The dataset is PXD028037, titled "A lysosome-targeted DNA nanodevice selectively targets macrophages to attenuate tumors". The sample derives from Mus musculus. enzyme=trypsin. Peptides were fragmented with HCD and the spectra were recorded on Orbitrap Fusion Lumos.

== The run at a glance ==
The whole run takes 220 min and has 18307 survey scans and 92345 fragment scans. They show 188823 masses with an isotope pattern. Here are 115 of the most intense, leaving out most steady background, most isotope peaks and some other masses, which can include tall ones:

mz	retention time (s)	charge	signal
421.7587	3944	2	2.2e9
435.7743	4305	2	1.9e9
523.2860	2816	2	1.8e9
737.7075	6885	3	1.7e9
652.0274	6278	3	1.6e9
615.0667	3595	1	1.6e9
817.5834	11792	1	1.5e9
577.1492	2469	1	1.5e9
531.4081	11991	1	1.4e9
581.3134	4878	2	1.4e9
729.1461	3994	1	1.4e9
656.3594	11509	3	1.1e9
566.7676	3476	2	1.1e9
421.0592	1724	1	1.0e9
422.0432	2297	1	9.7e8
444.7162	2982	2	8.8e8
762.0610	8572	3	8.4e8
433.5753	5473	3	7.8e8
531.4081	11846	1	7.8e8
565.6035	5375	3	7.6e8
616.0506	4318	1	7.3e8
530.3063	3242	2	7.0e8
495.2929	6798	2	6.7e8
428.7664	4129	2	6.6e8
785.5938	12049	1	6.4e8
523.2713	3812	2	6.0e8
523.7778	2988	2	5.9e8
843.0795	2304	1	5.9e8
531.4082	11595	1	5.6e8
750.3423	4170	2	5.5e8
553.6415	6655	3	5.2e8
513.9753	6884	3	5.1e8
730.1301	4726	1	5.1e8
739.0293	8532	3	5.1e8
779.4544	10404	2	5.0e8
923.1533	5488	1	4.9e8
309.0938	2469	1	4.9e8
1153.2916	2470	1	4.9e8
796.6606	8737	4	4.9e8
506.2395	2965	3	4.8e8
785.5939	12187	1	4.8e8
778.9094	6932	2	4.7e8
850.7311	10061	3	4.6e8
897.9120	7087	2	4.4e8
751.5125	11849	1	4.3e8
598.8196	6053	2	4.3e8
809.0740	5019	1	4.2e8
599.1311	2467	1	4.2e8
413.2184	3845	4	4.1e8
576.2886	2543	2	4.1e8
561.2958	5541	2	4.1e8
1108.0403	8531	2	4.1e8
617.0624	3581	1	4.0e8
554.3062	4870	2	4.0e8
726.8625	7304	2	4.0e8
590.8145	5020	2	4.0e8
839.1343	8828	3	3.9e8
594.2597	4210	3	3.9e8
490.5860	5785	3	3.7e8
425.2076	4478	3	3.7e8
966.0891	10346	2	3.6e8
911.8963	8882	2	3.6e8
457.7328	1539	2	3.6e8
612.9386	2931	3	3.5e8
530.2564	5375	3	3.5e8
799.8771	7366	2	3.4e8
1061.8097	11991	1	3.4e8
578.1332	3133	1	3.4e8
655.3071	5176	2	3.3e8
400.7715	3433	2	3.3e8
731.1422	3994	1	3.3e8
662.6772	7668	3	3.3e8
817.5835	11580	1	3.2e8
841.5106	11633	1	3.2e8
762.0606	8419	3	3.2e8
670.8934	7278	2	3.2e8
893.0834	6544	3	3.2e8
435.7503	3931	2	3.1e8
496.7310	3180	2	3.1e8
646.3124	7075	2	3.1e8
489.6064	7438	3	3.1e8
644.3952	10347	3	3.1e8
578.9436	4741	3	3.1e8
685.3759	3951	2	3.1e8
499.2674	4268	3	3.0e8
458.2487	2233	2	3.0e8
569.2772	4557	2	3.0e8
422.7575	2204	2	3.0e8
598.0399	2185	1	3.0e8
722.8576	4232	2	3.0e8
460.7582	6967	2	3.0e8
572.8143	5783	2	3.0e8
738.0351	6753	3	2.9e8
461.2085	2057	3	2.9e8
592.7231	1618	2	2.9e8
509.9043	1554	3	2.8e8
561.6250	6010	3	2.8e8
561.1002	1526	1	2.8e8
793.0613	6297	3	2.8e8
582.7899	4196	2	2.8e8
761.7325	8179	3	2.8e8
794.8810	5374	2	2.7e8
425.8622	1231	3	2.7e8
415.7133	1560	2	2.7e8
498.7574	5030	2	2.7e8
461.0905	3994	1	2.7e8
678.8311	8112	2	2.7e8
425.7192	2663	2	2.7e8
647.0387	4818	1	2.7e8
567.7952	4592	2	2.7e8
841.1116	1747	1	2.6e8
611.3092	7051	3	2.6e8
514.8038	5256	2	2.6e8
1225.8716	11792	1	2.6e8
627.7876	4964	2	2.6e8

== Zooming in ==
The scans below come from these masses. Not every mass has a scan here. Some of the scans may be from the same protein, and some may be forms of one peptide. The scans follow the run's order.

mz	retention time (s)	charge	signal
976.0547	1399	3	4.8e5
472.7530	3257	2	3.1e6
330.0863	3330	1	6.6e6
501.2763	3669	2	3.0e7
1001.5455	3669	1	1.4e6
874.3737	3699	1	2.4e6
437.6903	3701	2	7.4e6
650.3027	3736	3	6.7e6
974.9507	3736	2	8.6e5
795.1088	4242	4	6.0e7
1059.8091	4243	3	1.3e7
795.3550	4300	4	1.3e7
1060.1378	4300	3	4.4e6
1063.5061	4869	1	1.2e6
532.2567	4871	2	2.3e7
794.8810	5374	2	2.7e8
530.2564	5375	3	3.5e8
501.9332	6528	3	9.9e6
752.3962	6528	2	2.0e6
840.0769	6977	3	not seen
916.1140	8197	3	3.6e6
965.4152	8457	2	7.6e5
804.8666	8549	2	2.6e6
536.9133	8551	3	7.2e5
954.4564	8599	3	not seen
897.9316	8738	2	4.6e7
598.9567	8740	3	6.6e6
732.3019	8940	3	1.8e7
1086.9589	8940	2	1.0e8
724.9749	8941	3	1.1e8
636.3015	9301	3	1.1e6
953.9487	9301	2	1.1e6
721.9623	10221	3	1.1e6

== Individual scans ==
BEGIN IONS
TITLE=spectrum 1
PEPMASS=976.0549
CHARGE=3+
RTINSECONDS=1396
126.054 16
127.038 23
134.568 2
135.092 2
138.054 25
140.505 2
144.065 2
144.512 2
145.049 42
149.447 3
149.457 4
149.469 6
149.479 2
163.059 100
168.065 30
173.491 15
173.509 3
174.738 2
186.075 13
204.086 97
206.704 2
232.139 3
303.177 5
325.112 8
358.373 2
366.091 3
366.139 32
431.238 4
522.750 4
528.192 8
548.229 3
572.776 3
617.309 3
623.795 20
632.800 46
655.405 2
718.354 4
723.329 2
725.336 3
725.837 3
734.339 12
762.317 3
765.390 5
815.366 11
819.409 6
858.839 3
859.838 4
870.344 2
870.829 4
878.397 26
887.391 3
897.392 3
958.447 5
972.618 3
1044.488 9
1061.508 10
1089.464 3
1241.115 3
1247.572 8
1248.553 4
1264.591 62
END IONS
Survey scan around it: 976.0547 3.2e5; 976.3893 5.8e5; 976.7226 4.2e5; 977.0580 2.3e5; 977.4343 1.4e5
Hits:
  QN(+1864.63)TTWQAGR, probability 0.90
Source protein: Cathepsin B (Ctsb, P10605)
Marked peaks: y2 at 232.139; y3 at 303.177; y4 at 431.238; y5 at 617.309; y6 at 718.354; y7 at 819.409; b8 at 887.391; HexNAc fragment oxonium at 138.054; HexNAc fragment oxonium at 144.065; HexNAc-2H2O oxonium at 168.065; HexNAc-H2O oxonium at 186.075; HexNAc oxonium at 204.086; HexHexNAc oxonium at 366.139; Hex2HexNAc oxonium at 528.192; Y1++ at 632.800; Y2++ at 734.339; Y3++ at 815.366; Y0 at 1061.508; Y1 at 1264.591

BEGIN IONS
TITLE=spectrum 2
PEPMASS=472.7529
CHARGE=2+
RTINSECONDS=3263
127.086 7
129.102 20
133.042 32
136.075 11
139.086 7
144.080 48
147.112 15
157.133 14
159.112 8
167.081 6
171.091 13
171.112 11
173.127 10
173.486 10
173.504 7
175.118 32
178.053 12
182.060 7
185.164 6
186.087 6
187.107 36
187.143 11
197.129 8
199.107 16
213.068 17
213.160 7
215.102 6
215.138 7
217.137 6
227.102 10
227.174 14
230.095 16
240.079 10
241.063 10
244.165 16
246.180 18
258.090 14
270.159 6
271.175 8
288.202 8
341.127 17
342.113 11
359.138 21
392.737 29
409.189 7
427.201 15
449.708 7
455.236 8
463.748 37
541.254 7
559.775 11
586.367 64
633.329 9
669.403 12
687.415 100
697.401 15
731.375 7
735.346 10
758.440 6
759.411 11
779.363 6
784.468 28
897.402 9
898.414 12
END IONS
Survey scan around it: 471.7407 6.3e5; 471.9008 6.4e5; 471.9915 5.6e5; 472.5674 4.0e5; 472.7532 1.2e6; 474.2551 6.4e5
Hits:
  C(+57.02)PTIGQIR, probability 0.98
Source protein: Cathepsin B (Ctsb, P10605)
Marked peaks: y1 at 175.118; y2 at 288.202; y5 at 586.367; y6 at 687.415; y7 at 784.468; y7++ at 392.737; b2 at 258.090; b3 at 359.138; y2-NH3 at 271.175; y6-H2O at 669.403; b2-H2O at 240.079; b3-H2O at 341.127; a1 at 133.042; a2 at 230.095; precursor-H2O++ at 463.748; int. IG at 171.112; int. GQ at 186.087; int. TI-CO at 187.143; int. TI-H2O at 197.129; int. PT at 199.107; int. TI at 215.138

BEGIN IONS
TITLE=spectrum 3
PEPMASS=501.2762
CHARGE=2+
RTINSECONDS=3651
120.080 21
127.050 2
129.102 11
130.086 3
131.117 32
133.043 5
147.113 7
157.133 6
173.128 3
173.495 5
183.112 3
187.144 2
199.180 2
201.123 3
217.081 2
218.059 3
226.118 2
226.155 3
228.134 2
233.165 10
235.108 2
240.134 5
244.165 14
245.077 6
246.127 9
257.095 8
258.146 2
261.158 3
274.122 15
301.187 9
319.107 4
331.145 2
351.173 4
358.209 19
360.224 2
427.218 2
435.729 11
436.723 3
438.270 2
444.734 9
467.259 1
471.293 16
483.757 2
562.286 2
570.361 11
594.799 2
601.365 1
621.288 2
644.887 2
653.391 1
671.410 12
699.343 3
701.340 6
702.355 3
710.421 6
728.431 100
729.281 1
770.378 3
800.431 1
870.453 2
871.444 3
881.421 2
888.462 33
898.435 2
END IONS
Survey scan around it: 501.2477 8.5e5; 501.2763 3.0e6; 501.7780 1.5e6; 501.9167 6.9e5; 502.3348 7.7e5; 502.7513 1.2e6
Hits:
  LC(+57.02)GTVLGGPK, probability 0.99
Source protein: Cathepsin B (Ctsb, P10605)
Marked peaks: y1 at 147.113; y2 at 244.165; y3 at 301.187; y4 at 358.209; y5 at 471.293; y6 at 570.361; y7 at 671.410; y8 at 728.431; y9 at 888.462; y9++ at 444.734; b2 at 274.122; b3 at 331.145; y1-H2O at 129.102; y1-NH3 at 130.086; y2-H2O at 226.155; y8-H2O at 710.421; y9-H2O at 870.453; y9-H2O++ at 435.729; a2 at 246.127; int. TV-CO at 173.128; int. TV-H2O at 183.112; int. TV at 201.123; int. C(+57.02)G at 218.059; int. LGG at 228.134; int. GTV-H2O at 240.134; int. GTV at 258.146; int. C(+57.02)GT at 319.107; imm. C(cam) at 133.043

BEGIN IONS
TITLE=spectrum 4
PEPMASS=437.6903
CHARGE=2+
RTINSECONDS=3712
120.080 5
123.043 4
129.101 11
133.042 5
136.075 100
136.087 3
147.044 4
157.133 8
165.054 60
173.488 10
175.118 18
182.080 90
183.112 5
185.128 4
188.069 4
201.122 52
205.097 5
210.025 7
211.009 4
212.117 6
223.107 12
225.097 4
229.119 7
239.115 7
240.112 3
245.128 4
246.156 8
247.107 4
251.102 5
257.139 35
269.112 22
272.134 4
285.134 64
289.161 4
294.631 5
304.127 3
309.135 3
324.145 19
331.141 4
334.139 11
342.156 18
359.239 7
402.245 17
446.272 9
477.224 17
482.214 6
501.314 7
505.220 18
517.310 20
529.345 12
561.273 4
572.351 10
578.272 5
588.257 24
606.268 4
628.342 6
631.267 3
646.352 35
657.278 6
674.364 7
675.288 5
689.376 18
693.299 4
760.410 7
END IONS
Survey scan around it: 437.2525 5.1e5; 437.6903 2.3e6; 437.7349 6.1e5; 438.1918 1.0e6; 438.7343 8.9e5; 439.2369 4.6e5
Hits:
  HFGYTSY, probability 0.95
Source protein: Cathepsin B (Ctsb, P10605)
Marked peaks: y1 at 182.080; y2 at 269.112; b2 at 285.134; b3 at 342.156; b4 at 505.220; b5 at 606.268; b6 at 693.299; y2-H2O at 251.102; b3-H2O at 324.145; b5-H2O at 588.257; b5-H2O++ at 294.631; b6-H2O at 675.288; a2 at 257.139; a4 at 477.224; a5 at 578.272; int. FG at 205.097; imm. F at 120.080; imm. Y at 136.075

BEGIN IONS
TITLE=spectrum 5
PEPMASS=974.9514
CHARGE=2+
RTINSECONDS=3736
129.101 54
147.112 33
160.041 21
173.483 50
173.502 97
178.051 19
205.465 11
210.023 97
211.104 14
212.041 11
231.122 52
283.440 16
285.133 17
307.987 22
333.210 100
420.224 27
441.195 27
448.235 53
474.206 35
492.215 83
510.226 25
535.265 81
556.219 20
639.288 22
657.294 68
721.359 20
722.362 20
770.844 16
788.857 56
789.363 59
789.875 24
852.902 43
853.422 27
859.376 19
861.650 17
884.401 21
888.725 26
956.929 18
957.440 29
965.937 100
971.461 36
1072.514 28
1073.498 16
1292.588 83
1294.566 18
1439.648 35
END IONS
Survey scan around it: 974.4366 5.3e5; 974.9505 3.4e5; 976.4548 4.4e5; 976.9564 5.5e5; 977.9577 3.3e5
Hits:
  EDKHFGYTSYSVSN(+0.98)SVK, probability 0.99
Source protein: Cathepsin B (Ctsb, P10605)
Marked peaks: y1 at 147.112; y3 at 333.210; y4 at 448.235; y5 at 535.265; y7 at 721.359; y9 at 971.461; y10 at 1072.514; y12 at 1292.588; y13 at 1439.648; y14++ at 788.857; y15++ at 852.902; b4 at 510.226; b5 at 657.294; y1-H2O at 129.101; b4-H2O at 492.215; b5-H2O at 639.288; b7-H2O at 859.376; precursor-H2O++ at 965.937; int. HF at 285.133; y14++ iso1 at 789.363

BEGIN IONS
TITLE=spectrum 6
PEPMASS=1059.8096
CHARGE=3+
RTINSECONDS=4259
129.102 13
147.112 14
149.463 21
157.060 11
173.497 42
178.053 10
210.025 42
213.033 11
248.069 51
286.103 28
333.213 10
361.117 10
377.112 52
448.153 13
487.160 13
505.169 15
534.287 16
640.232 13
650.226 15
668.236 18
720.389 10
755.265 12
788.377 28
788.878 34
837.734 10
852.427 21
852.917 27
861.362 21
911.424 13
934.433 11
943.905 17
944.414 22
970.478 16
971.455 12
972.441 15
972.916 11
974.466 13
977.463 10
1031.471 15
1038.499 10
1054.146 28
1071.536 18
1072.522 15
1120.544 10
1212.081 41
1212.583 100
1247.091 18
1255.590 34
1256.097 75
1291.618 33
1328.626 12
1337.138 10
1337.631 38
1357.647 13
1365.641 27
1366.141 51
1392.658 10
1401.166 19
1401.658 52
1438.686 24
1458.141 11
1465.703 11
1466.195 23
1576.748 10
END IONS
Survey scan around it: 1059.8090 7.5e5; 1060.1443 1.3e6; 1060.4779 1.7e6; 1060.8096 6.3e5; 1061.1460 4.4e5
Hits:
  SC(+57.02)EAGYSPSYKEDKHFGYTSYSVSNSVK, probability 0.99
Source protein: Cathepsin B (Ctsb, P10605)
Marked peaks: y1 at 147.112; y3 at 333.213; y5 at 534.287; y7 at 720.389; y9 at 970.478; y10 at 1071.536; y12 at 1291.618; y13 at 1438.686; y14++ at 788.377; y15++ at 852.427; y17++ at 974.466; y18++ at 1038.499; y21++ at 1212.081; y22++ at 1255.590; y23++ at 1337.138; y24++ at 1365.641; y25++ at 1401.166; y26++ at 1465.703; b2 at 248.069; b3 at 377.112; b4 at 448.153; b5 at 505.169; b6 at 668.236; b7 at 755.265; b16++ at 943.905; y1-H2O at 129.102; y22-NH3++ at 1247.091; y23-NH3++ at 1328.626; y25-NH3++ at 1392.658; b5-H2O at 487.160; b6-H2O at 650.226; b15-H2O++ at 861.362; precursor-NH3+++ at 1054.146; int. C(+57.02)EA at 361.117; y14++ iso1 at 788.878; b16++ iso1 at 944.414; y21++ iso1 at 1212.583; y22++ iso1 at 1256.097; y24++ iso1 at 1366.141; y25++ iso1 at 1401.658; y26++ iso1 at 1466.195

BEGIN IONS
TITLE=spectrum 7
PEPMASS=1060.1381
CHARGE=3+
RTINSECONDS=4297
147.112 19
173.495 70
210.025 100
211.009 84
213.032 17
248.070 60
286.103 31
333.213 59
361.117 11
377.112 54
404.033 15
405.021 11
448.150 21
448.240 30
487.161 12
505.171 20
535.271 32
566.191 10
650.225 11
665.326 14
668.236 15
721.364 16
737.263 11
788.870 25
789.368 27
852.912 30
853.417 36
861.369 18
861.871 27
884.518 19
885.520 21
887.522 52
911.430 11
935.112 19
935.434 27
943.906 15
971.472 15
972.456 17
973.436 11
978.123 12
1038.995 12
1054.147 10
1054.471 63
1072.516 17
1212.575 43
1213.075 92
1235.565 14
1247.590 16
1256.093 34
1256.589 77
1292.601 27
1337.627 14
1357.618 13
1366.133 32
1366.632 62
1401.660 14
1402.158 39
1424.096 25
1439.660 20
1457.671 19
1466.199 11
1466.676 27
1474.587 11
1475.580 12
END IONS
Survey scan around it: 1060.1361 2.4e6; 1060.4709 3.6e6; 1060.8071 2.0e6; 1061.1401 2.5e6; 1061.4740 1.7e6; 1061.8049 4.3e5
Against scan 6, the neutral mass is about 0.99 Da heavier. The peaks in common include scan 6's b2, b3, b4, b5, b6, b16++, y1 and y3. Shifted by that mass: that scan's y5 to 535.271, y7 to 721.364, y9 to 971.472, y10 to 1072.516, y12 to 1292.601.
Hits:
  SC(+57.02)EAGYSPSYKEDKHFGYTSYSVSN(+0.98)SVK, probability 0.99
Source protein: Cathepsin B (Ctsb, P10605)
Marked peaks: y1 at 147.112; y3 at 333.213; y4 at 448.240; y5 at 535.271; y7 at 721.364; y9 at 971.472; y10 at 1072.516; y11 at 1235.565; y12 at 1292.601; y13 at 1439.660; y14++ at 788.870; y15++ at 852.912; y18++ at 1038.995; y21++ at 1212.575; y22++ at 1256.093; y23++ at 1337.627; y24++ at 1366.133; y25++ at 1401.660; b2 at 248.070; b3 at 377.112; b4 at 448.150; b5 at 505.171; b6 at 668.236; b13 at 1474.587; b16++ at 943.906; y22-NH3++ at 1247.590; y24-NH3++ at 1357.618; y26-NH3++ at 1457.671; b5-H2O at 487.161; b6-H2O at 650.225; b7-H2O at 737.263; b15-H2O++ at 861.369; b15-NH3++ at 861.871; precursor-H2O+++ at 1054.147; precursor-NH3+++ at 1054.471; int. C(+57.02)EA at 361.117; y14++ iso1 at 789.368; y15++ iso1 at 853.417; y21++ iso1 at 1213.075; y22++ iso1 at 1256.589; y24++ iso1 at 1366.632; y25++ iso1 at 1402.158; b13 iso1 at 1475.580

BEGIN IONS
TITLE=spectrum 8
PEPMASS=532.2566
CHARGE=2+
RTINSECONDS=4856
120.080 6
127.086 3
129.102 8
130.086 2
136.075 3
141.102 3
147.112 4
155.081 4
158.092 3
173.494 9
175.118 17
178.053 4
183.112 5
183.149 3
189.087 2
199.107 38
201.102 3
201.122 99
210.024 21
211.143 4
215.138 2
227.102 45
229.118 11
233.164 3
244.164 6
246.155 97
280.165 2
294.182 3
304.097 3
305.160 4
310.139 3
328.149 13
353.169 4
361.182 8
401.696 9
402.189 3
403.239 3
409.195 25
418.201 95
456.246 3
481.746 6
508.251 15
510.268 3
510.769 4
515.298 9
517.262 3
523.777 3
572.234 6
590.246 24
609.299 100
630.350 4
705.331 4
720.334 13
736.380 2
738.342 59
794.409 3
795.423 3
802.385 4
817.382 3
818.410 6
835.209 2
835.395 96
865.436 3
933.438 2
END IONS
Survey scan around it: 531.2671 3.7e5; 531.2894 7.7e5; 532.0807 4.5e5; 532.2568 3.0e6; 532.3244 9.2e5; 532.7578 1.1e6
Hits:
  DLPETFDAR, probability 0.99
Source protein: Cathepsin B (Ctsb, P10605)
Marked peaks: y1 at 175.118; y2 at 246.155; y3 at 361.182; y4 at 508.251; y5 at 609.299; y6 at 738.342; y7 at 835.395; y7++ at 418.201; b2 at 229.118; y1-NH3 at 158.092; y6-H2O at 720.334; y7-H2O at 817.382; y7-H2O++ at 409.195; a2 at 201.122; int. LP-CO at 183.149; int. PE-CO at 199.107; int. LP at 211.143; int. PE at 227.102; int. PET-H2O at 310.139; int. PET at 328.149; int. PETFD at 590.246; imm. F at 120.080

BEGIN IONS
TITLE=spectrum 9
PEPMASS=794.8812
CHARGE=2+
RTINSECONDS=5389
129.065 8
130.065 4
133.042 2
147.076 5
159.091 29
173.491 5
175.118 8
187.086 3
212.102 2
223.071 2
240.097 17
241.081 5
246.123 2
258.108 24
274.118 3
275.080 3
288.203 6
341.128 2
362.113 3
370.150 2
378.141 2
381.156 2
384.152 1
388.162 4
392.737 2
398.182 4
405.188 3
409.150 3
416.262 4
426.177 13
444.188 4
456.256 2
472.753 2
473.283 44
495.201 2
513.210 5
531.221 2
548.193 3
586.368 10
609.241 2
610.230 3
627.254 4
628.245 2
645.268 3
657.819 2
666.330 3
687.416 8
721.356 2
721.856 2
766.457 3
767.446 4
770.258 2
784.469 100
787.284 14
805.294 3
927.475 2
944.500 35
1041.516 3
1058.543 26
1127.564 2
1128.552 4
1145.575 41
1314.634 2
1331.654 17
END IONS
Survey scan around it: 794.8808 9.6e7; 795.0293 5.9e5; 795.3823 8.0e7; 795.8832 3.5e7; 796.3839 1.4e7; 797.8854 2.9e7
Against scan 2, the neutral mass is about 644.26 Da heavier. Shared peaks include that scan's y1, y2, y5, y6, y7 and y7++.
Hits:
  EQWSNC(+57.02)PTIGQIR, probability 0.99
Source protein: Cathepsin B (Ctsb, P10605)
Marked peaks: y1 at 175.118; y2 at 288.203; y3 at 416.262; y4 at 473.283; y5 at 586.368; y6 at 687.416; y7 at 784.469; y7++ at 392.737; y8 at 944.500; y8++ at 472.753; y9 at 1058.543; y10 at 1145.575; y11 at 1331.654; y11++ at 666.330; b2 at 258.108; b3 at 444.188; b4 at 531.221; b5 at 645.268; b6 at 805.294; y4-NH3 at 456.256; y7-H2O at 766.457; y7-NH3 at 767.446; y8-NH3 at 927.475; y9-NH3 at 1041.516; y10-H2O at 1127.564; y10-NH3 at 1128.552; y11-NH3 at 1314.634; y11-NH3++ at 657.819; y12-H2O++ at 721.356; b2-H2O at 240.097; b2-NH3 at 241.081; b3-H2O at 426.177; b4-H2O at 513.210; b5-H2O at 627.254; b6-H2O at 787.284; int. WS-CO at 246.123; int. WS at 274.118; int. NC(+57.02) at 275.080; int. SNC(+57.02) at 362.113; int. WSN-H2O at 370.150; int. WSN at 388.162; int. WSNC(+57.02) at 548.193; imm. C(cam) at 133.042; imm. W at 159.091; y12-H2O++ iso1 at 721.856

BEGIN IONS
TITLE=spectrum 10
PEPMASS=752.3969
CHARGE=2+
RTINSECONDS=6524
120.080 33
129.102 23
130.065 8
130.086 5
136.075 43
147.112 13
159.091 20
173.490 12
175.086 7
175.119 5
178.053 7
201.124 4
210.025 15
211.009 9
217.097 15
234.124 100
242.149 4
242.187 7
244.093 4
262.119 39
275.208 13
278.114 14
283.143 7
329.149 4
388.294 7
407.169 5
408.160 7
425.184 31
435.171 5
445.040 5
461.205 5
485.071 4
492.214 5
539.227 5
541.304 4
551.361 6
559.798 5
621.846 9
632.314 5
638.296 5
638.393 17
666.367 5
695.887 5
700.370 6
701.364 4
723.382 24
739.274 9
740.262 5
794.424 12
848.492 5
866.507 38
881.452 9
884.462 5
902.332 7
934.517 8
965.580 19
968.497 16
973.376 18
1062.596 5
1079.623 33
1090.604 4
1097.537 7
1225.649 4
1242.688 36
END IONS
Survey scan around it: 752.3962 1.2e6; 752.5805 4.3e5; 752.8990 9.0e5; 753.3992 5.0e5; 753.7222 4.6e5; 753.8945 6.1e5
Hits:
  NFYNVDISYLKK, probability 0.99
Source protein: Cathepsin B (Ctsb, P10605)
Marked peaks: y1 at 147.112; y2 at 275.208; y3 at 388.294; y4 at 551.361; y5 at 638.393; y7 at 866.507; y8 at 965.580; y9 at 1079.623; y10 at 1242.688; y10++ at 621.846; b2 at 262.119; b3 at 425.184; b4 at 539.227; b5 at 638.296; y1-H2O at 129.102; y1-NH3 at 130.086; y7-H2O at 848.492; y9-NH3 at 1062.596; y10-NH3 at 1225.649; b3-H2O at 407.169; b3-NH3 at 408.160; a2 at 234.124; int. IS at 201.124; int. LK at 242.187; int. YN at 278.114; int. NVD at 329.149; int. YNVD at 492.214; imm. F at 120.080; imm. Y at 136.075

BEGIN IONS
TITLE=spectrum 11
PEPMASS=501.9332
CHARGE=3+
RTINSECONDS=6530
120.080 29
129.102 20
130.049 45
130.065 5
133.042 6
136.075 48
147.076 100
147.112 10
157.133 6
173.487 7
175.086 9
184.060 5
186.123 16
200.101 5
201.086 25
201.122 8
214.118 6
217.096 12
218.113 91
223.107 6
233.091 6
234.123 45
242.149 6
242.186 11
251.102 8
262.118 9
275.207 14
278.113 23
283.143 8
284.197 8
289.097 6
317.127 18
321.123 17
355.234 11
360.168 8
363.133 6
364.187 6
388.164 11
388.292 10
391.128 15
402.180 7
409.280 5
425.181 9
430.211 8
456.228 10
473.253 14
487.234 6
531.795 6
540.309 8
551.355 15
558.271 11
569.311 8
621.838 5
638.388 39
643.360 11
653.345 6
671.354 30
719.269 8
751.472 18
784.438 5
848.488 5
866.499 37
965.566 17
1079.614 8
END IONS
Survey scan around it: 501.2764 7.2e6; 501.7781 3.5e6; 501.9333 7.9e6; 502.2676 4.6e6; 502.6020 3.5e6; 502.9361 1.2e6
Same neutral mass as scan 10, at another charge and at about the same time. The peaks in common include scan 10's y2, y3, y4, y5, y7, y8, y9 and y10++.
Hits:
  NFYNVDISYLKK, probability 0.99
Source protein: Cathepsin B (Ctsb, P10605)
Marked peaks: y1 at 147.112; y2 at 275.207; y3 at 388.292; y4 at 551.355; y5 at 638.388; y6 at 751.472; y7 at 866.499; y8 at 965.566; y9 at 1079.614; y9++ at 540.309; y10++ at 621.838; b2 at 262.118; b3 at 425.181; y1-H2O at 129.102; y7-H2O at 848.488; y9-NH3++ at 531.795; a2 at 234.123; int. ISY at 364.187; imm. F at 120.080; imm. Y at 136.075

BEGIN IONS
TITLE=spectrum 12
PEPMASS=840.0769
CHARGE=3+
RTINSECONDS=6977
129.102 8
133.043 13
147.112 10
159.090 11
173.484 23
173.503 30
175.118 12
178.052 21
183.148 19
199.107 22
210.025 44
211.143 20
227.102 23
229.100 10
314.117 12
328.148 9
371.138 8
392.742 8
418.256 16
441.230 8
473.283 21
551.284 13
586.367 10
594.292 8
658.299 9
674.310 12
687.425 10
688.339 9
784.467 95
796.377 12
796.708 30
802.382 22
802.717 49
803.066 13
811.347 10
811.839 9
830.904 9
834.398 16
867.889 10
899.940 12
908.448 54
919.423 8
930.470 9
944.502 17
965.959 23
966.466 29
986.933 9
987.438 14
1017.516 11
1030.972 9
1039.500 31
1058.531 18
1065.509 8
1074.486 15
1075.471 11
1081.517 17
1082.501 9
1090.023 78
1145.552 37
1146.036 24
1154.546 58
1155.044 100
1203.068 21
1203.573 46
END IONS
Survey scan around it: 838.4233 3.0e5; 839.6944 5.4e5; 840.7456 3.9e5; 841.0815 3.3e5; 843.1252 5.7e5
Relative to scan 9, this peptide measures about 929.46 Da heavier. Recurring here: scan 9's y4, y5, y6, y7, y7++, y8, y9 and y10.
Hits:
  LPETFDAREQWSNC(+57.02)PTIGQIR, probability 0.99
Source protein: Cathepsin B (Ctsb, P10605)
Marked peaks: y1 at 175.118; y4 at 473.283; y5 at 586.367; y6 at 687.425; y7 at 784.467; y7++ at 392.742; y8 at 944.502; y9 at 1058.531; y10 at 1145.552; y15++ at 908.448; y16++ at 965.959; y17++ at 1039.500; y18++ at 1090.023; y19++ at 1154.546; y20++ at 1203.068; y20+++ at 802.382; b2 at 211.143; b4 at 441.230; b8 at 930.470; b10++ at 594.292; b14++ at 867.889; y15-NH3++ at 899.940; y17-NH3++ at 1030.972; y18-NH3++ at 1081.517; y19-NH3++ at 1146.036; a2 at 183.148; precursor-NH3+++ at 834.398; int. PT at 199.107; int. PE at 227.102; int. PET at 328.148; imm. C(cam) at 133.043; imm. W at 159.090; y20+++ iso1 at 802.717; y16++ iso1 at 966.466; y19++ iso1 at 1155.044; y20++ iso1 at 1203.573

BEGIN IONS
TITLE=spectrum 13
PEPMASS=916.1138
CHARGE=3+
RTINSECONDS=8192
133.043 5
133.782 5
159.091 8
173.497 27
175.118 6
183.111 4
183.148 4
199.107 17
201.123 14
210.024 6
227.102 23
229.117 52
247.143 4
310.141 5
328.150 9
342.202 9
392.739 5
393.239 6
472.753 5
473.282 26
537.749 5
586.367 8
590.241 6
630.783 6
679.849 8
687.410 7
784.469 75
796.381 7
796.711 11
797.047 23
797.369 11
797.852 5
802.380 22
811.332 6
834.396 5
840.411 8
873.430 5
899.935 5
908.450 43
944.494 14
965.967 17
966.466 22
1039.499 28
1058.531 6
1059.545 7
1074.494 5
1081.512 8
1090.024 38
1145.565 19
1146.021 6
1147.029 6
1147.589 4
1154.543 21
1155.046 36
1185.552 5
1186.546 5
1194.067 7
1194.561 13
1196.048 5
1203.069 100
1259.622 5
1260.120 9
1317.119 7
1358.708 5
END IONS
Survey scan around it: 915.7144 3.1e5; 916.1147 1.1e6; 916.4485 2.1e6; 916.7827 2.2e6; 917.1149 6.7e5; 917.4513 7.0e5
Against scan 12, the neutral mass is about 228.11 Da heavier. The peaks in common include that scan's y10, y15++, y16++, y17++, y18++, y19++, y20++ and y20+++.
Hits:
  IDLPETFDAREQWSNC(+57.02)PTIGQIR, probability 0.99
Source protein: Cathepsin B (Ctsb, P10605)
Marked peaks: y1 at 175.118; y4 at 473.282; y5 at 586.367; y6 at 687.410; y7 at 784.469; y7++ at 392.739; y8 at 944.494; y8++ at 472.753; y9 at 1058.531; y10 at 1145.565; y15++ at 908.450; y16++ at 965.967; y17++ at 1039.499; y18++ at 1090.024; y19++ at 1154.543; y20++ at 1203.069; y20+++ at 802.380; y21++ at 1259.622; y22++ at 1317.119; b2 at 229.117; b3 at 342.202; y15-NH3++ at 899.935; y18-NH3++ at 1081.512; y19-NH3++ at 1146.021; y20-H2O++ at 1194.067; y20-NH3++ at 1194.561; a2 at 201.123; int. PT at 199.107; int. PE at 227.102; int. PET-H2O at 310.141; int. PET at 328.150; imm. C(cam) at 133.043; imm. W at 159.091; y16++ iso1 at 966.466; y19++ iso1 at 1155.046; y21++ iso1 at 1260.120

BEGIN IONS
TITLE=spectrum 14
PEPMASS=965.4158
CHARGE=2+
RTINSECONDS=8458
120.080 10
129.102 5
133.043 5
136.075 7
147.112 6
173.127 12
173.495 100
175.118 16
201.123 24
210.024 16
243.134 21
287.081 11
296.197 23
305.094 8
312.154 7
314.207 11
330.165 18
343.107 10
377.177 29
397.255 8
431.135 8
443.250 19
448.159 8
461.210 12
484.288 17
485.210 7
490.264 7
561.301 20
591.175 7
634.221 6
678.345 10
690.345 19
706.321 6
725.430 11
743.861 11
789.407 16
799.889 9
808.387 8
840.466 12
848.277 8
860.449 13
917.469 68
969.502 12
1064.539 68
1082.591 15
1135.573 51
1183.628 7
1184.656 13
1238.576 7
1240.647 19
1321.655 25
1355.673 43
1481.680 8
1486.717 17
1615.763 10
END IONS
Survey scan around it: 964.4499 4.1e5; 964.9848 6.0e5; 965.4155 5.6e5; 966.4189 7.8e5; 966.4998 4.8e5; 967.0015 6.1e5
Hits:
  GSC(+57.02)GSC(+57.02)WAFGAVEAISDR, probability 0.99
Source protein: Cathepsin B (Ctsb, P10605)
Marked peaks: y1 at 175.118; y3 at 377.177; y4 at 490.264; y5 at 561.301; y6 at 690.345; y7 at 789.407; y8 at 860.449; y9 at 917.469; y10 at 1064.539; y11 at 1135.573; y12 at 1321.655; y13 at 1481.680; b3 at 305.094; b3-H2O at 287.081; b5-H2O at 431.135; b6-H2O at 591.175; b8-H2O at 848.277; int. IS-CO at 173.127; int. IS at 201.123; imm. F at 120.080; imm. C(cam) at 133.043

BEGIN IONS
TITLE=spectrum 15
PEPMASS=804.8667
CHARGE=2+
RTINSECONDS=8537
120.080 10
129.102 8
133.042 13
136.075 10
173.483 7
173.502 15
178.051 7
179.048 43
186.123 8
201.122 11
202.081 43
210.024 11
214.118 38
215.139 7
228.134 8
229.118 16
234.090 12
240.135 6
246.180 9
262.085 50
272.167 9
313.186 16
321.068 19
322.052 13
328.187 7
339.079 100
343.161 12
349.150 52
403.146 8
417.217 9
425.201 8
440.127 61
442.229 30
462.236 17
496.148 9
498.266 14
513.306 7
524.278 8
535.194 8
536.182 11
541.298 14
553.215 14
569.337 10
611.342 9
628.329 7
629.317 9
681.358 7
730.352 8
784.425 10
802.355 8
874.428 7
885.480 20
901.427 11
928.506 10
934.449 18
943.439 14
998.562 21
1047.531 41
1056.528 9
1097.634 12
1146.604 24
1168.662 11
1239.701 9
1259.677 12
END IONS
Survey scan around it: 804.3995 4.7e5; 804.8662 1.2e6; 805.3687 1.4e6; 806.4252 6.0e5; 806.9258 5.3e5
Hits:
  VNVEVSAEDLLTC(+57.02)C(+57.02), probability 0.99
Source protein: Cathepsin B (Ctsb, P10605)
Marked peaks: y1 at 179.048; y2 at 339.079; y3 at 440.127; y4 at 553.215; b2 at 214.118; b3 at 313.186; b4 at 442.229; b5 at 541.298; b6 at 628.329; b9 at 943.439; b10 at 1056.528; y2-H2O at 321.068; y4-H2O at 535.194; b4-NH3 at 425.201; b5-NH3 at 524.278; b7-H2O at 681.358; a2 at 186.123; a5 at 513.306; int. VEV at 328.187; int. NVE at 343.161; int. SAED at 403.146; imm. C(cam) at 133.042

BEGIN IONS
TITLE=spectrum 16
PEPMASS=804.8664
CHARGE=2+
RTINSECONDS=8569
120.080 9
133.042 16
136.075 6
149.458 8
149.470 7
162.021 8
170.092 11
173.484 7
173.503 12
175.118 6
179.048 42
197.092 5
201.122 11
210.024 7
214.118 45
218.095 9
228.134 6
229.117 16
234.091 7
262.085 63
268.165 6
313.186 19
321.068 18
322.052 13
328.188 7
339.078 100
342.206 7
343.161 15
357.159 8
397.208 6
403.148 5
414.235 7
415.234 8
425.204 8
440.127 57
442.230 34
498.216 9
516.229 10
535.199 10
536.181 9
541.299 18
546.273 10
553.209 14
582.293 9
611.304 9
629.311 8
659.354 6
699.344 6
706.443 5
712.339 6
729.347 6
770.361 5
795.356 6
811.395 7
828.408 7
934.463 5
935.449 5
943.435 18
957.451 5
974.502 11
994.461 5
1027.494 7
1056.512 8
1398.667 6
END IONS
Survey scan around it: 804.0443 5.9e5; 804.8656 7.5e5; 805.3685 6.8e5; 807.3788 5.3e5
Same precursor as scan 15. Recurring here: scan 15's b4, b5, b9, b10, y1, y2, y3 and y4.
Hits:
  VNVEVSAEDLLTC(+57.02)C(+57.02), probability 0.99
Source protein: Cathepsin B (Ctsb, P10605)
Marked peaks: y1 at 179.048; y2 at 339.078; y3 at 440.127; y4 at 553.209; b2 at 214.118; b3 at 313.186; b4 at 442.230; b5 at 541.299; b8 at 828.408; b9 at 943.435; b10 at 1056.512; y2-H2O at 321.068; y4-H2O at 535.199; b2-NH3 at 197.092; b4-NH3 at 425.204; b6-NH3 at 611.304; a4 at 414.235; int. VE-CO at 201.122; int. VE at 229.117; int. TC(+57.02)-CO at 234.091; int. TC(+57.02) at 262.085; int. VEV at 328.188; int. NVE at 343.161; int. SAED at 403.148; imm. C(cam) at 133.042

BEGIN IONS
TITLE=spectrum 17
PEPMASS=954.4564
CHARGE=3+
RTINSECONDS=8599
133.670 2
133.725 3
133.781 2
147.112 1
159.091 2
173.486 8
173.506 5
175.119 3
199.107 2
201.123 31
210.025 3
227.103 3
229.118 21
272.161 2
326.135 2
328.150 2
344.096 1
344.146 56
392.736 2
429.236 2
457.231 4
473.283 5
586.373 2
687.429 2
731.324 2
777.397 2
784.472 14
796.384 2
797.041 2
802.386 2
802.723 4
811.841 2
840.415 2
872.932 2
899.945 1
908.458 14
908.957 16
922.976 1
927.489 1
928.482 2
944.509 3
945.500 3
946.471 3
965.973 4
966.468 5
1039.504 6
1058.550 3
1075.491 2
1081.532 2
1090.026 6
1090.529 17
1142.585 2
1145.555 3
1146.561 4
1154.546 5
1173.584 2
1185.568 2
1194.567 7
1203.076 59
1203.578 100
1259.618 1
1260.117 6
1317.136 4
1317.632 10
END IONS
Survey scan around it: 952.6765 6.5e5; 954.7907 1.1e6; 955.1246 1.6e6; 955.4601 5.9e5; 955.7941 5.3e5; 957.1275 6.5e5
Compared with scan 13, the neutral mass is about 115.03 Da heavier. Shared peaks include scan 13's y15++, y16++, y17++, y18++, y19++, y20++, y21++ and y22++. Moved by the same mass: that scan's b2 to 344.146 (b3 here), b3 to 457.231 (b4 here).
Hits:
  DIDLPETFDAREQWSNC(+57.02)PTIGQIR, probability 0.99
Source protein: Cathepsin B (Ctsb, P10605)
Marked peaks: y1 at 175.119; y4 at 473.283; y5 at 586.373; y7 at 784.472; y7++ at 392.736; y8 at 944.509; y9 at 1058.550; y10 at 1145.555; y14++ at 872.932; y15++ at 908.458; y16++ at 965.973; y17++ at 1039.504; y18++ at 1090.026; y19++ at 1154.546; y20++ at 1203.076; y21++ at 1259.618; y22++ at 1317.136; b2 at 229.118; b3 at 344.146; b4 at 457.231; y8-NH3 at 927.489; y15-NH3++ at 899.945; y20-NH3++ at 1194.567; b3-H2O at 326.135; a2 at 201.123; a4 at 429.236; int. PT at 199.107; int. PE at 227.103; int. TIG at 272.161; int. PET at 328.150; imm. W at 159.091; y15++ iso1 at 908.957; y16++ iso1 at 966.468; y10 iso1 at 1146.561; y20++ iso1 at 1203.578; y22++ iso1 at 1317.632

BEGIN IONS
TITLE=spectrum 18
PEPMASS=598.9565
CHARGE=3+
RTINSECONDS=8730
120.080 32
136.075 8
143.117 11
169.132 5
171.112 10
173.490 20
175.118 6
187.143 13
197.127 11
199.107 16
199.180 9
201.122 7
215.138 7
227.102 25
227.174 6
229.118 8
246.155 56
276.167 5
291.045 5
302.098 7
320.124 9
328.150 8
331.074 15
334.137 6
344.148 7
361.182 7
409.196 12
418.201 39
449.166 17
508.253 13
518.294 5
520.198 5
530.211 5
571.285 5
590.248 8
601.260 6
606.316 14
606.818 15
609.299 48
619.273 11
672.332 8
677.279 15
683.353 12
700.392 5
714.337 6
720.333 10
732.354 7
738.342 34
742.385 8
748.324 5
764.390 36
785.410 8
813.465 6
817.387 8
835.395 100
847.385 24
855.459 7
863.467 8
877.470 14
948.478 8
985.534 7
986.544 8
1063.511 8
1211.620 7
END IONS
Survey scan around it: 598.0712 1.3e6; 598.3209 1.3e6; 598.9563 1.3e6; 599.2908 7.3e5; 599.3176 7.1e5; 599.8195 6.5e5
Relative to scan 8, the neutral mass is about 731.35 Da heavier. Recurring here: scan 8's y1, y2, y3, y4, y5, y6, y7 and y7++.
Hits:
  VAFGEDIDLPETFDAR, probability 0.99
Source protein: Cathepsin B (Ctsb, P10605)
Marked peaks: y1 at 175.118; y2 at 246.155; y3 at 361.182; y4 at 508.253; y5 at 609.299; y6 at 738.342; y7 at 835.395; y7++ at 418.201; y8 at 948.478; y9 at 1063.511; b2 at 171.112; b6 at 619.273; b7 at 732.354; b8 at 847.385; y6-H2O at 720.333; y7-H2O at 817.387; y7-H2O++ at 409.196; b6-H2O at 601.260; b7-H2O at 714.337; a2 at 143.117; int. PE-CO at 199.107; int. DI-CO at 201.122; int. PE at 227.102; int. DI at 229.118; int. GED at 302.098; int. PET at 328.150; int. FGE at 334.137; int. FGED at 449.166; int. PETFD at 590.248; imm. F at 120.080

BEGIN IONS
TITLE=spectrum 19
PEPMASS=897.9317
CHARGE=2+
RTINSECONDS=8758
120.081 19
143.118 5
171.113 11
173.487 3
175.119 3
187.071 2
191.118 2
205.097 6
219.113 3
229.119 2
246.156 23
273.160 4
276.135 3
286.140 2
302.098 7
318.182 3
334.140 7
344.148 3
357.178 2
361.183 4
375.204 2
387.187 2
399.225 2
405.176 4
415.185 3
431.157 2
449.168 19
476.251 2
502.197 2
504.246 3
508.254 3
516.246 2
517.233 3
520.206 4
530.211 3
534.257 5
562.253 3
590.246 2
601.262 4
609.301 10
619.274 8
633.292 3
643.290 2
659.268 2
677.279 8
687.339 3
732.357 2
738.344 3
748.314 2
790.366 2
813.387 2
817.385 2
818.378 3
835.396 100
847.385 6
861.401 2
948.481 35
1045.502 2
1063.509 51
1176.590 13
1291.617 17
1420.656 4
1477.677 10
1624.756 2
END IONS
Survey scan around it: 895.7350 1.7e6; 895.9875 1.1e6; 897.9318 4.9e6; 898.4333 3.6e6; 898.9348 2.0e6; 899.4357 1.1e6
Same neutral mass as scan 18, in a different charge state and at about the same time. The peaks in common include scan 18's y2, y3, y4, y5, y6, y7, y8 and y9.
Hits:
  VAFGEDIDLPETFDAR, probability 0.99
Source protein: Cathepsin B (Ctsb, P10605)
Marked peaks: y1 at 175.119; y2 at 246.156; y3 at 361.183; y4 at 508.254; y5 at 609.301; y6 at 738.344; y7 at 835.396; y8 at 948.481; y9 at 1063.509; y10 at 1176.590; y11 at 1291.617; y12 at 1420.656; y13 at 1477.677; y14 at 1624.756; b2 at 171.113; b3 at 318.182; b4 at 375.204; b5 at 504.246; b6 at 619.274; b7 at 732.357; b8 at 847.385; y7-H2O at 817.385; y9-H2O at 1045.502; b6-H2O at 601.262; a2 at 143.118; a5 at 476.251; int. GE at 187.071; int. AF-CO at 191.118; int. FG at 205.097; int. AF at 219.113; int. DI at 229.119; int. AFG at 276.135; int. GED at 302.098; int. FGE at 334.140; int. DID at 344.148; int. AFGE at 405.176; int. GEDI at 415.185; int. FGED at 449.168; int. PETFD at 590.246; imm. F at 120.081

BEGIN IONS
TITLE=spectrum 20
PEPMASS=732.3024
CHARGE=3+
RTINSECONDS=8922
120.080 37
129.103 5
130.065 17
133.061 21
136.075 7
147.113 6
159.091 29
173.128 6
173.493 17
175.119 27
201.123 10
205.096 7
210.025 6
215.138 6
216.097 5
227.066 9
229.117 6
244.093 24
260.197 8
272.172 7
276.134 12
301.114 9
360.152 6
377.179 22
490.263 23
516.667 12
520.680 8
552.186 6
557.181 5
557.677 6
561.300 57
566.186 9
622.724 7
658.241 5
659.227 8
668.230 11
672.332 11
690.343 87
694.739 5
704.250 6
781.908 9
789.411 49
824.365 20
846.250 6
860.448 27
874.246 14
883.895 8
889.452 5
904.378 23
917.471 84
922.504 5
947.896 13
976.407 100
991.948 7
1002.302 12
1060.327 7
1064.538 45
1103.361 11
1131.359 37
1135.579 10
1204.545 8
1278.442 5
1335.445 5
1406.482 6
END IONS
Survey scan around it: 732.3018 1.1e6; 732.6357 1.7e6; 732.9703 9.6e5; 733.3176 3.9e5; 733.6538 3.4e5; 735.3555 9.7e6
Hits: none found

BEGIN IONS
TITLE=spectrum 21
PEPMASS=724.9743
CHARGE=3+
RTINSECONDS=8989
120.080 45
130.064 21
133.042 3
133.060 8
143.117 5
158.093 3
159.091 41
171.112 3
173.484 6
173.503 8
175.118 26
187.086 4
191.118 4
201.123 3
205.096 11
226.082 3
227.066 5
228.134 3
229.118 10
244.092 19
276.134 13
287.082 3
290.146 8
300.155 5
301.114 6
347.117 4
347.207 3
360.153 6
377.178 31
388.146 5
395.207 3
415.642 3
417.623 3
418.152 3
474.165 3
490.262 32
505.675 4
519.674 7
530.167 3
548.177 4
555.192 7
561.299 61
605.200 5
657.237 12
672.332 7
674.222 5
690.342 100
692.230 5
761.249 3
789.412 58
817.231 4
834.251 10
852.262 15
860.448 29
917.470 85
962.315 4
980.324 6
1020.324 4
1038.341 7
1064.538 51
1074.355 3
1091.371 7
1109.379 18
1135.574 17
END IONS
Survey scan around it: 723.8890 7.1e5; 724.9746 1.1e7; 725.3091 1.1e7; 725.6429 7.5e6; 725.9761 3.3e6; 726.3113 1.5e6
Against scan 14, the neutral mass is about 243.08 Da heavier. Recurring here: scan 14's y4, y5, y6, y7, y8, y9, y10 and y11. Shifted by that mass: that scan's b3 to 548.177 (b5 here).
Hits:
  DQGSC(+57.02)GSC(+57.02)WAFGAVEAISDR, probability 0.99
Source protein: Cathepsin B (Ctsb, P10605)
Marked peaks: y1 at 175.118; y2 at 290.146; y3 at 377.178; y4 at 490.262; y5 at 561.299; y6 at 690.342; y7 at 789.412; y7++ at 395.207; y8 at 860.448; y9 at 917.470; y10 at 1064.538; y11 at 1135.574; b2 at 244.092; b3 at 301.114; b4 at 388.146; b5 at 548.177; b6 at 605.200; b7 at 692.230; b8 at 852.262; b9 at 1038.341; b10 at 1109.379; y1-NH3 at 158.093; y3-NH3 at 360.153; y6-H2O at 672.332; b2-H2O at 226.082; b2-NH3 at 227.066; b5-H2O at 530.167; b7-H2O at 674.222; b8-H2O at 834.251; b9-H2O at 1020.324; b10-H2O at 1091.371; int. AV-CO at 143.117; int. AV at 171.112; int. IS at 201.123; int. FG at 205.096; int. GAV at 228.134; int. VE at 229.118; int. AFG at 276.134; int. AVE at 300.155; int. C(+57.02)W at 347.117; int. C(+57.02)WA at 418.152; imm. F at 120.080; imm. C(cam) at 133.042; imm. W at 159.091

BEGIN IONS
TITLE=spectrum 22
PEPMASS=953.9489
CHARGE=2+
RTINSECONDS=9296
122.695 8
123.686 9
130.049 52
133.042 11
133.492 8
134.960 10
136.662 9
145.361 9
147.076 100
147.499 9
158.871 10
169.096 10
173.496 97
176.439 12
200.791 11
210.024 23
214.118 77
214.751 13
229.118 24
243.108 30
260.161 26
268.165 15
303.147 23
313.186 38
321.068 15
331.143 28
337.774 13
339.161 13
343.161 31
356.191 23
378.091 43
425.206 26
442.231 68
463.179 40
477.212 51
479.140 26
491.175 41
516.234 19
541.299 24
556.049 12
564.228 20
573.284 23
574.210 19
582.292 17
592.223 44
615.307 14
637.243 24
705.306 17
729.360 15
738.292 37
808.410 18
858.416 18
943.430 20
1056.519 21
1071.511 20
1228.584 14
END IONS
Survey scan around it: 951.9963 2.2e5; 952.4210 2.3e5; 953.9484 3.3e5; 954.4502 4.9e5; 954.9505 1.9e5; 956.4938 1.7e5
Against scan 15, this peptide measures about 298.16 Da heavier. Shared peaks include scan 15's b2, b3, b4, b5, b9 and b10. Moved by the same mass: that scan's y1 to 477.212 (y4 here), y2 to 637.243 (y5 here), y3 to 738.292 (y6 here).
Hits:
  VNVEVSAEDLLTC(+57.02)C(+57.02)GIQ, probability 0.99
Source protein: Cathepsin B (Ctsb, P10605)
Marked peaks: y1 at 147.076; y2 at 260.161; y4 at 477.212; y5 at 637.243; y6 at 738.292; b2 at 214.118; b3 at 313.186; b4 at 442.231; b5 at 541.299; b9 at 943.430; b10 at 1056.519; y1-NH3 at 130.049; b4-NH3 at 425.206; int. C(+57.02)GI at 331.143; int. NVE at 343.161; int. C(+57.02)C(+57.02)G at 378.091; int. TC(+57.02)C(+57.02)G at 479.140; int. C(+57.02)C(+57.02)GI at 491.175; imm. C(cam) at 133.042

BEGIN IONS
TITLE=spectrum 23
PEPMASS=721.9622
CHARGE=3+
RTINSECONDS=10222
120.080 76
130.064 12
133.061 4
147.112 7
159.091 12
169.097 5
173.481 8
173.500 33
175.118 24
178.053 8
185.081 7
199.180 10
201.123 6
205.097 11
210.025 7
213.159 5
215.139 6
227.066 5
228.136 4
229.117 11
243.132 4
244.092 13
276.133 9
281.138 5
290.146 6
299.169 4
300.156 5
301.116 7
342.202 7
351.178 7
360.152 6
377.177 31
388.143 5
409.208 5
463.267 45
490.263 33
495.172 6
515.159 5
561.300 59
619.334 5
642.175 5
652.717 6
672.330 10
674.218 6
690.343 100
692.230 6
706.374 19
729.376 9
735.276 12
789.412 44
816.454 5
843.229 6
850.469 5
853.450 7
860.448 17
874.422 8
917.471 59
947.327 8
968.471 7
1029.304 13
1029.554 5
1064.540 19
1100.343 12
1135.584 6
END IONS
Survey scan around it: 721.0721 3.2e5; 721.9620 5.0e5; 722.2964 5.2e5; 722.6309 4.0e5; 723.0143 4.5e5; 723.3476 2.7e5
Compared with scan 21, the neutral mass is about 9.04 Da lighter. The peaks in common include scan 21's y4, y5, y6, y7, y8, y9, y10 and y11. Moved by the same mass: that scan's b8 to 843.229, b9 to 1029.304, b10 to 1100.343.
Hits:
  DQGSC(+57.02)GSC(+47.98)WAFGAVEAISDR, probability 0.90
Source protein: Cathepsin B (Ctsb, P10605)
Marked peaks: y1 at 175.118; y2 at 290.146; y3 at 377.177; y4 at 490.263; y5 at 561.300; y6 at 690.343; y7 at 789.412; y8 at 860.448; y9 at 917.471; y10 at 1064.540; y11 at 1135.584; b2 at 244.092; b3 at 301.116; b4 at 388.143; b7 at 692.230; b8 at 843.229; b9 at 1029.304; b10 at 1100.343; y3-NH3 at 360.152; y6-H2O at 672.330; b2-NH3 at 227.066; b7-H2O at 674.218; int. IS at 201.123; int. FG at 205.097; int. GAV at 228.136; int. VE at 229.117; int. AFG at 276.133; int. AVE at 300.156; imm. F at 120.080; imm. W at 159.091

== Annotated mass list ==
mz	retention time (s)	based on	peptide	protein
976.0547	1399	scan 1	QN(+1864.63)TTWQAGR	Ctsb
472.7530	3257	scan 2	C(+57.02)PTIGQIR	Ctsb
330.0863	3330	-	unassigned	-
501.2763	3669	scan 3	LC(+57.02)GTVLGGPK	Ctsb
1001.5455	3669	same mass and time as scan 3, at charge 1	LC(+57.02)GTVLGGPK	Ctsb
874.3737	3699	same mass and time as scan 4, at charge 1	HFGYTSY	Ctsb
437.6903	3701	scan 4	HFGYTSY	Ctsb
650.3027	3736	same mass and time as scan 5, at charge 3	EDKHFGYTSYSVSN(+0.98)SVK	Ctsb
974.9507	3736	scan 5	EDKHFGYTSYSVSN(+0.98)SVK	Ctsb
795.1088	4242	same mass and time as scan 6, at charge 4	SC(+57.02)EAGYSPSYKEDKHFGYTSYSVSNSVK	Ctsb
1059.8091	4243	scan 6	SC(+57.02)EAGYSPSYKEDKHFGYTSYSVSNSVK	Ctsb
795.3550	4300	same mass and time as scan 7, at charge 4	SC(+57.02)EAGYSPSYKEDKHFGYTSYSVSN(+0.98)SVK	Ctsb
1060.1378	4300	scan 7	SC(+57.02)EAGYSPSYKEDKHFGYTSYSVSN(+0.98)SVK	Ctsb
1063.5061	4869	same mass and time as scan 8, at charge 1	DLPETFDAR	Ctsb
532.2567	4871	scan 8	DLPETFDAR	Ctsb
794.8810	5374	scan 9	EQWSNC(+57.02)PTIGQIR	Ctsb
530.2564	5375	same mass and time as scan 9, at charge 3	EQWSNC(+57.02)PTIGQIR	Ctsb
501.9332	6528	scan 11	NFYNVDISYLKK	Ctsb
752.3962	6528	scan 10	NFYNVDISYLKK	Ctsb
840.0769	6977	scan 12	LPETFDAREQWSNC(+57.02)PTIGQIR	Ctsb
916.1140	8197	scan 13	IDLPETFDAREQWSNC(+57.02)PTIGQIR	Ctsb
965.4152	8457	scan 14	GSC(+57.02)GSC(+57.02)WAFGAVEAISDR	Ctsb
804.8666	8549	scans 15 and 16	VNVEVSAEDLLTC(+57.02)C(+57.02)	Ctsb
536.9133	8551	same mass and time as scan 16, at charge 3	VNVEVSAEDLLTC(+57.02)C(+57.02)	Ctsb
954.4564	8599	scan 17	DIDLPETFDAREQWSNC(+57.02)PTIGQIR	Ctsb
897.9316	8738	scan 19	VAFGEDIDLPETFDAR	Ctsb
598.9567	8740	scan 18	VAFGEDIDLPETFDAR	Ctsb
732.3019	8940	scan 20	unassigned	-
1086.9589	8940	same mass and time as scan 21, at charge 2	DQGSC(+57.02)GSC(+57.02)WAFGAVEAISDR	Ctsb
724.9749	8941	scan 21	DQGSC(+57.02)GSC(+57.02)WAFGAVEAISDR	Ctsb
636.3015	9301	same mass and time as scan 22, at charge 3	VNVEVSAEDLLTC(+57.02)C(+57.02)GIQ	Ctsb
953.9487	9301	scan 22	VNVEVSAEDLLTC(+57.02)C(+57.02)GIQ	Ctsb
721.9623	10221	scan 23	DQGSC(+57.02)GSC(+47.98)WAFGAVEAISDR	Ctsb

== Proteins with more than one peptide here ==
- Scans 1, 2, 3, 4, 5, 6, 7, 8, 9, 10, 11, 12, 13, 14, 15, 16, 17, 18, 19, 21, 22 and 23: 17 peptides of Cathepsin B (Ctsb, P10605). These scans cover residues 37-67, 72-120, 129-145 and 210-237 of its 339 residues.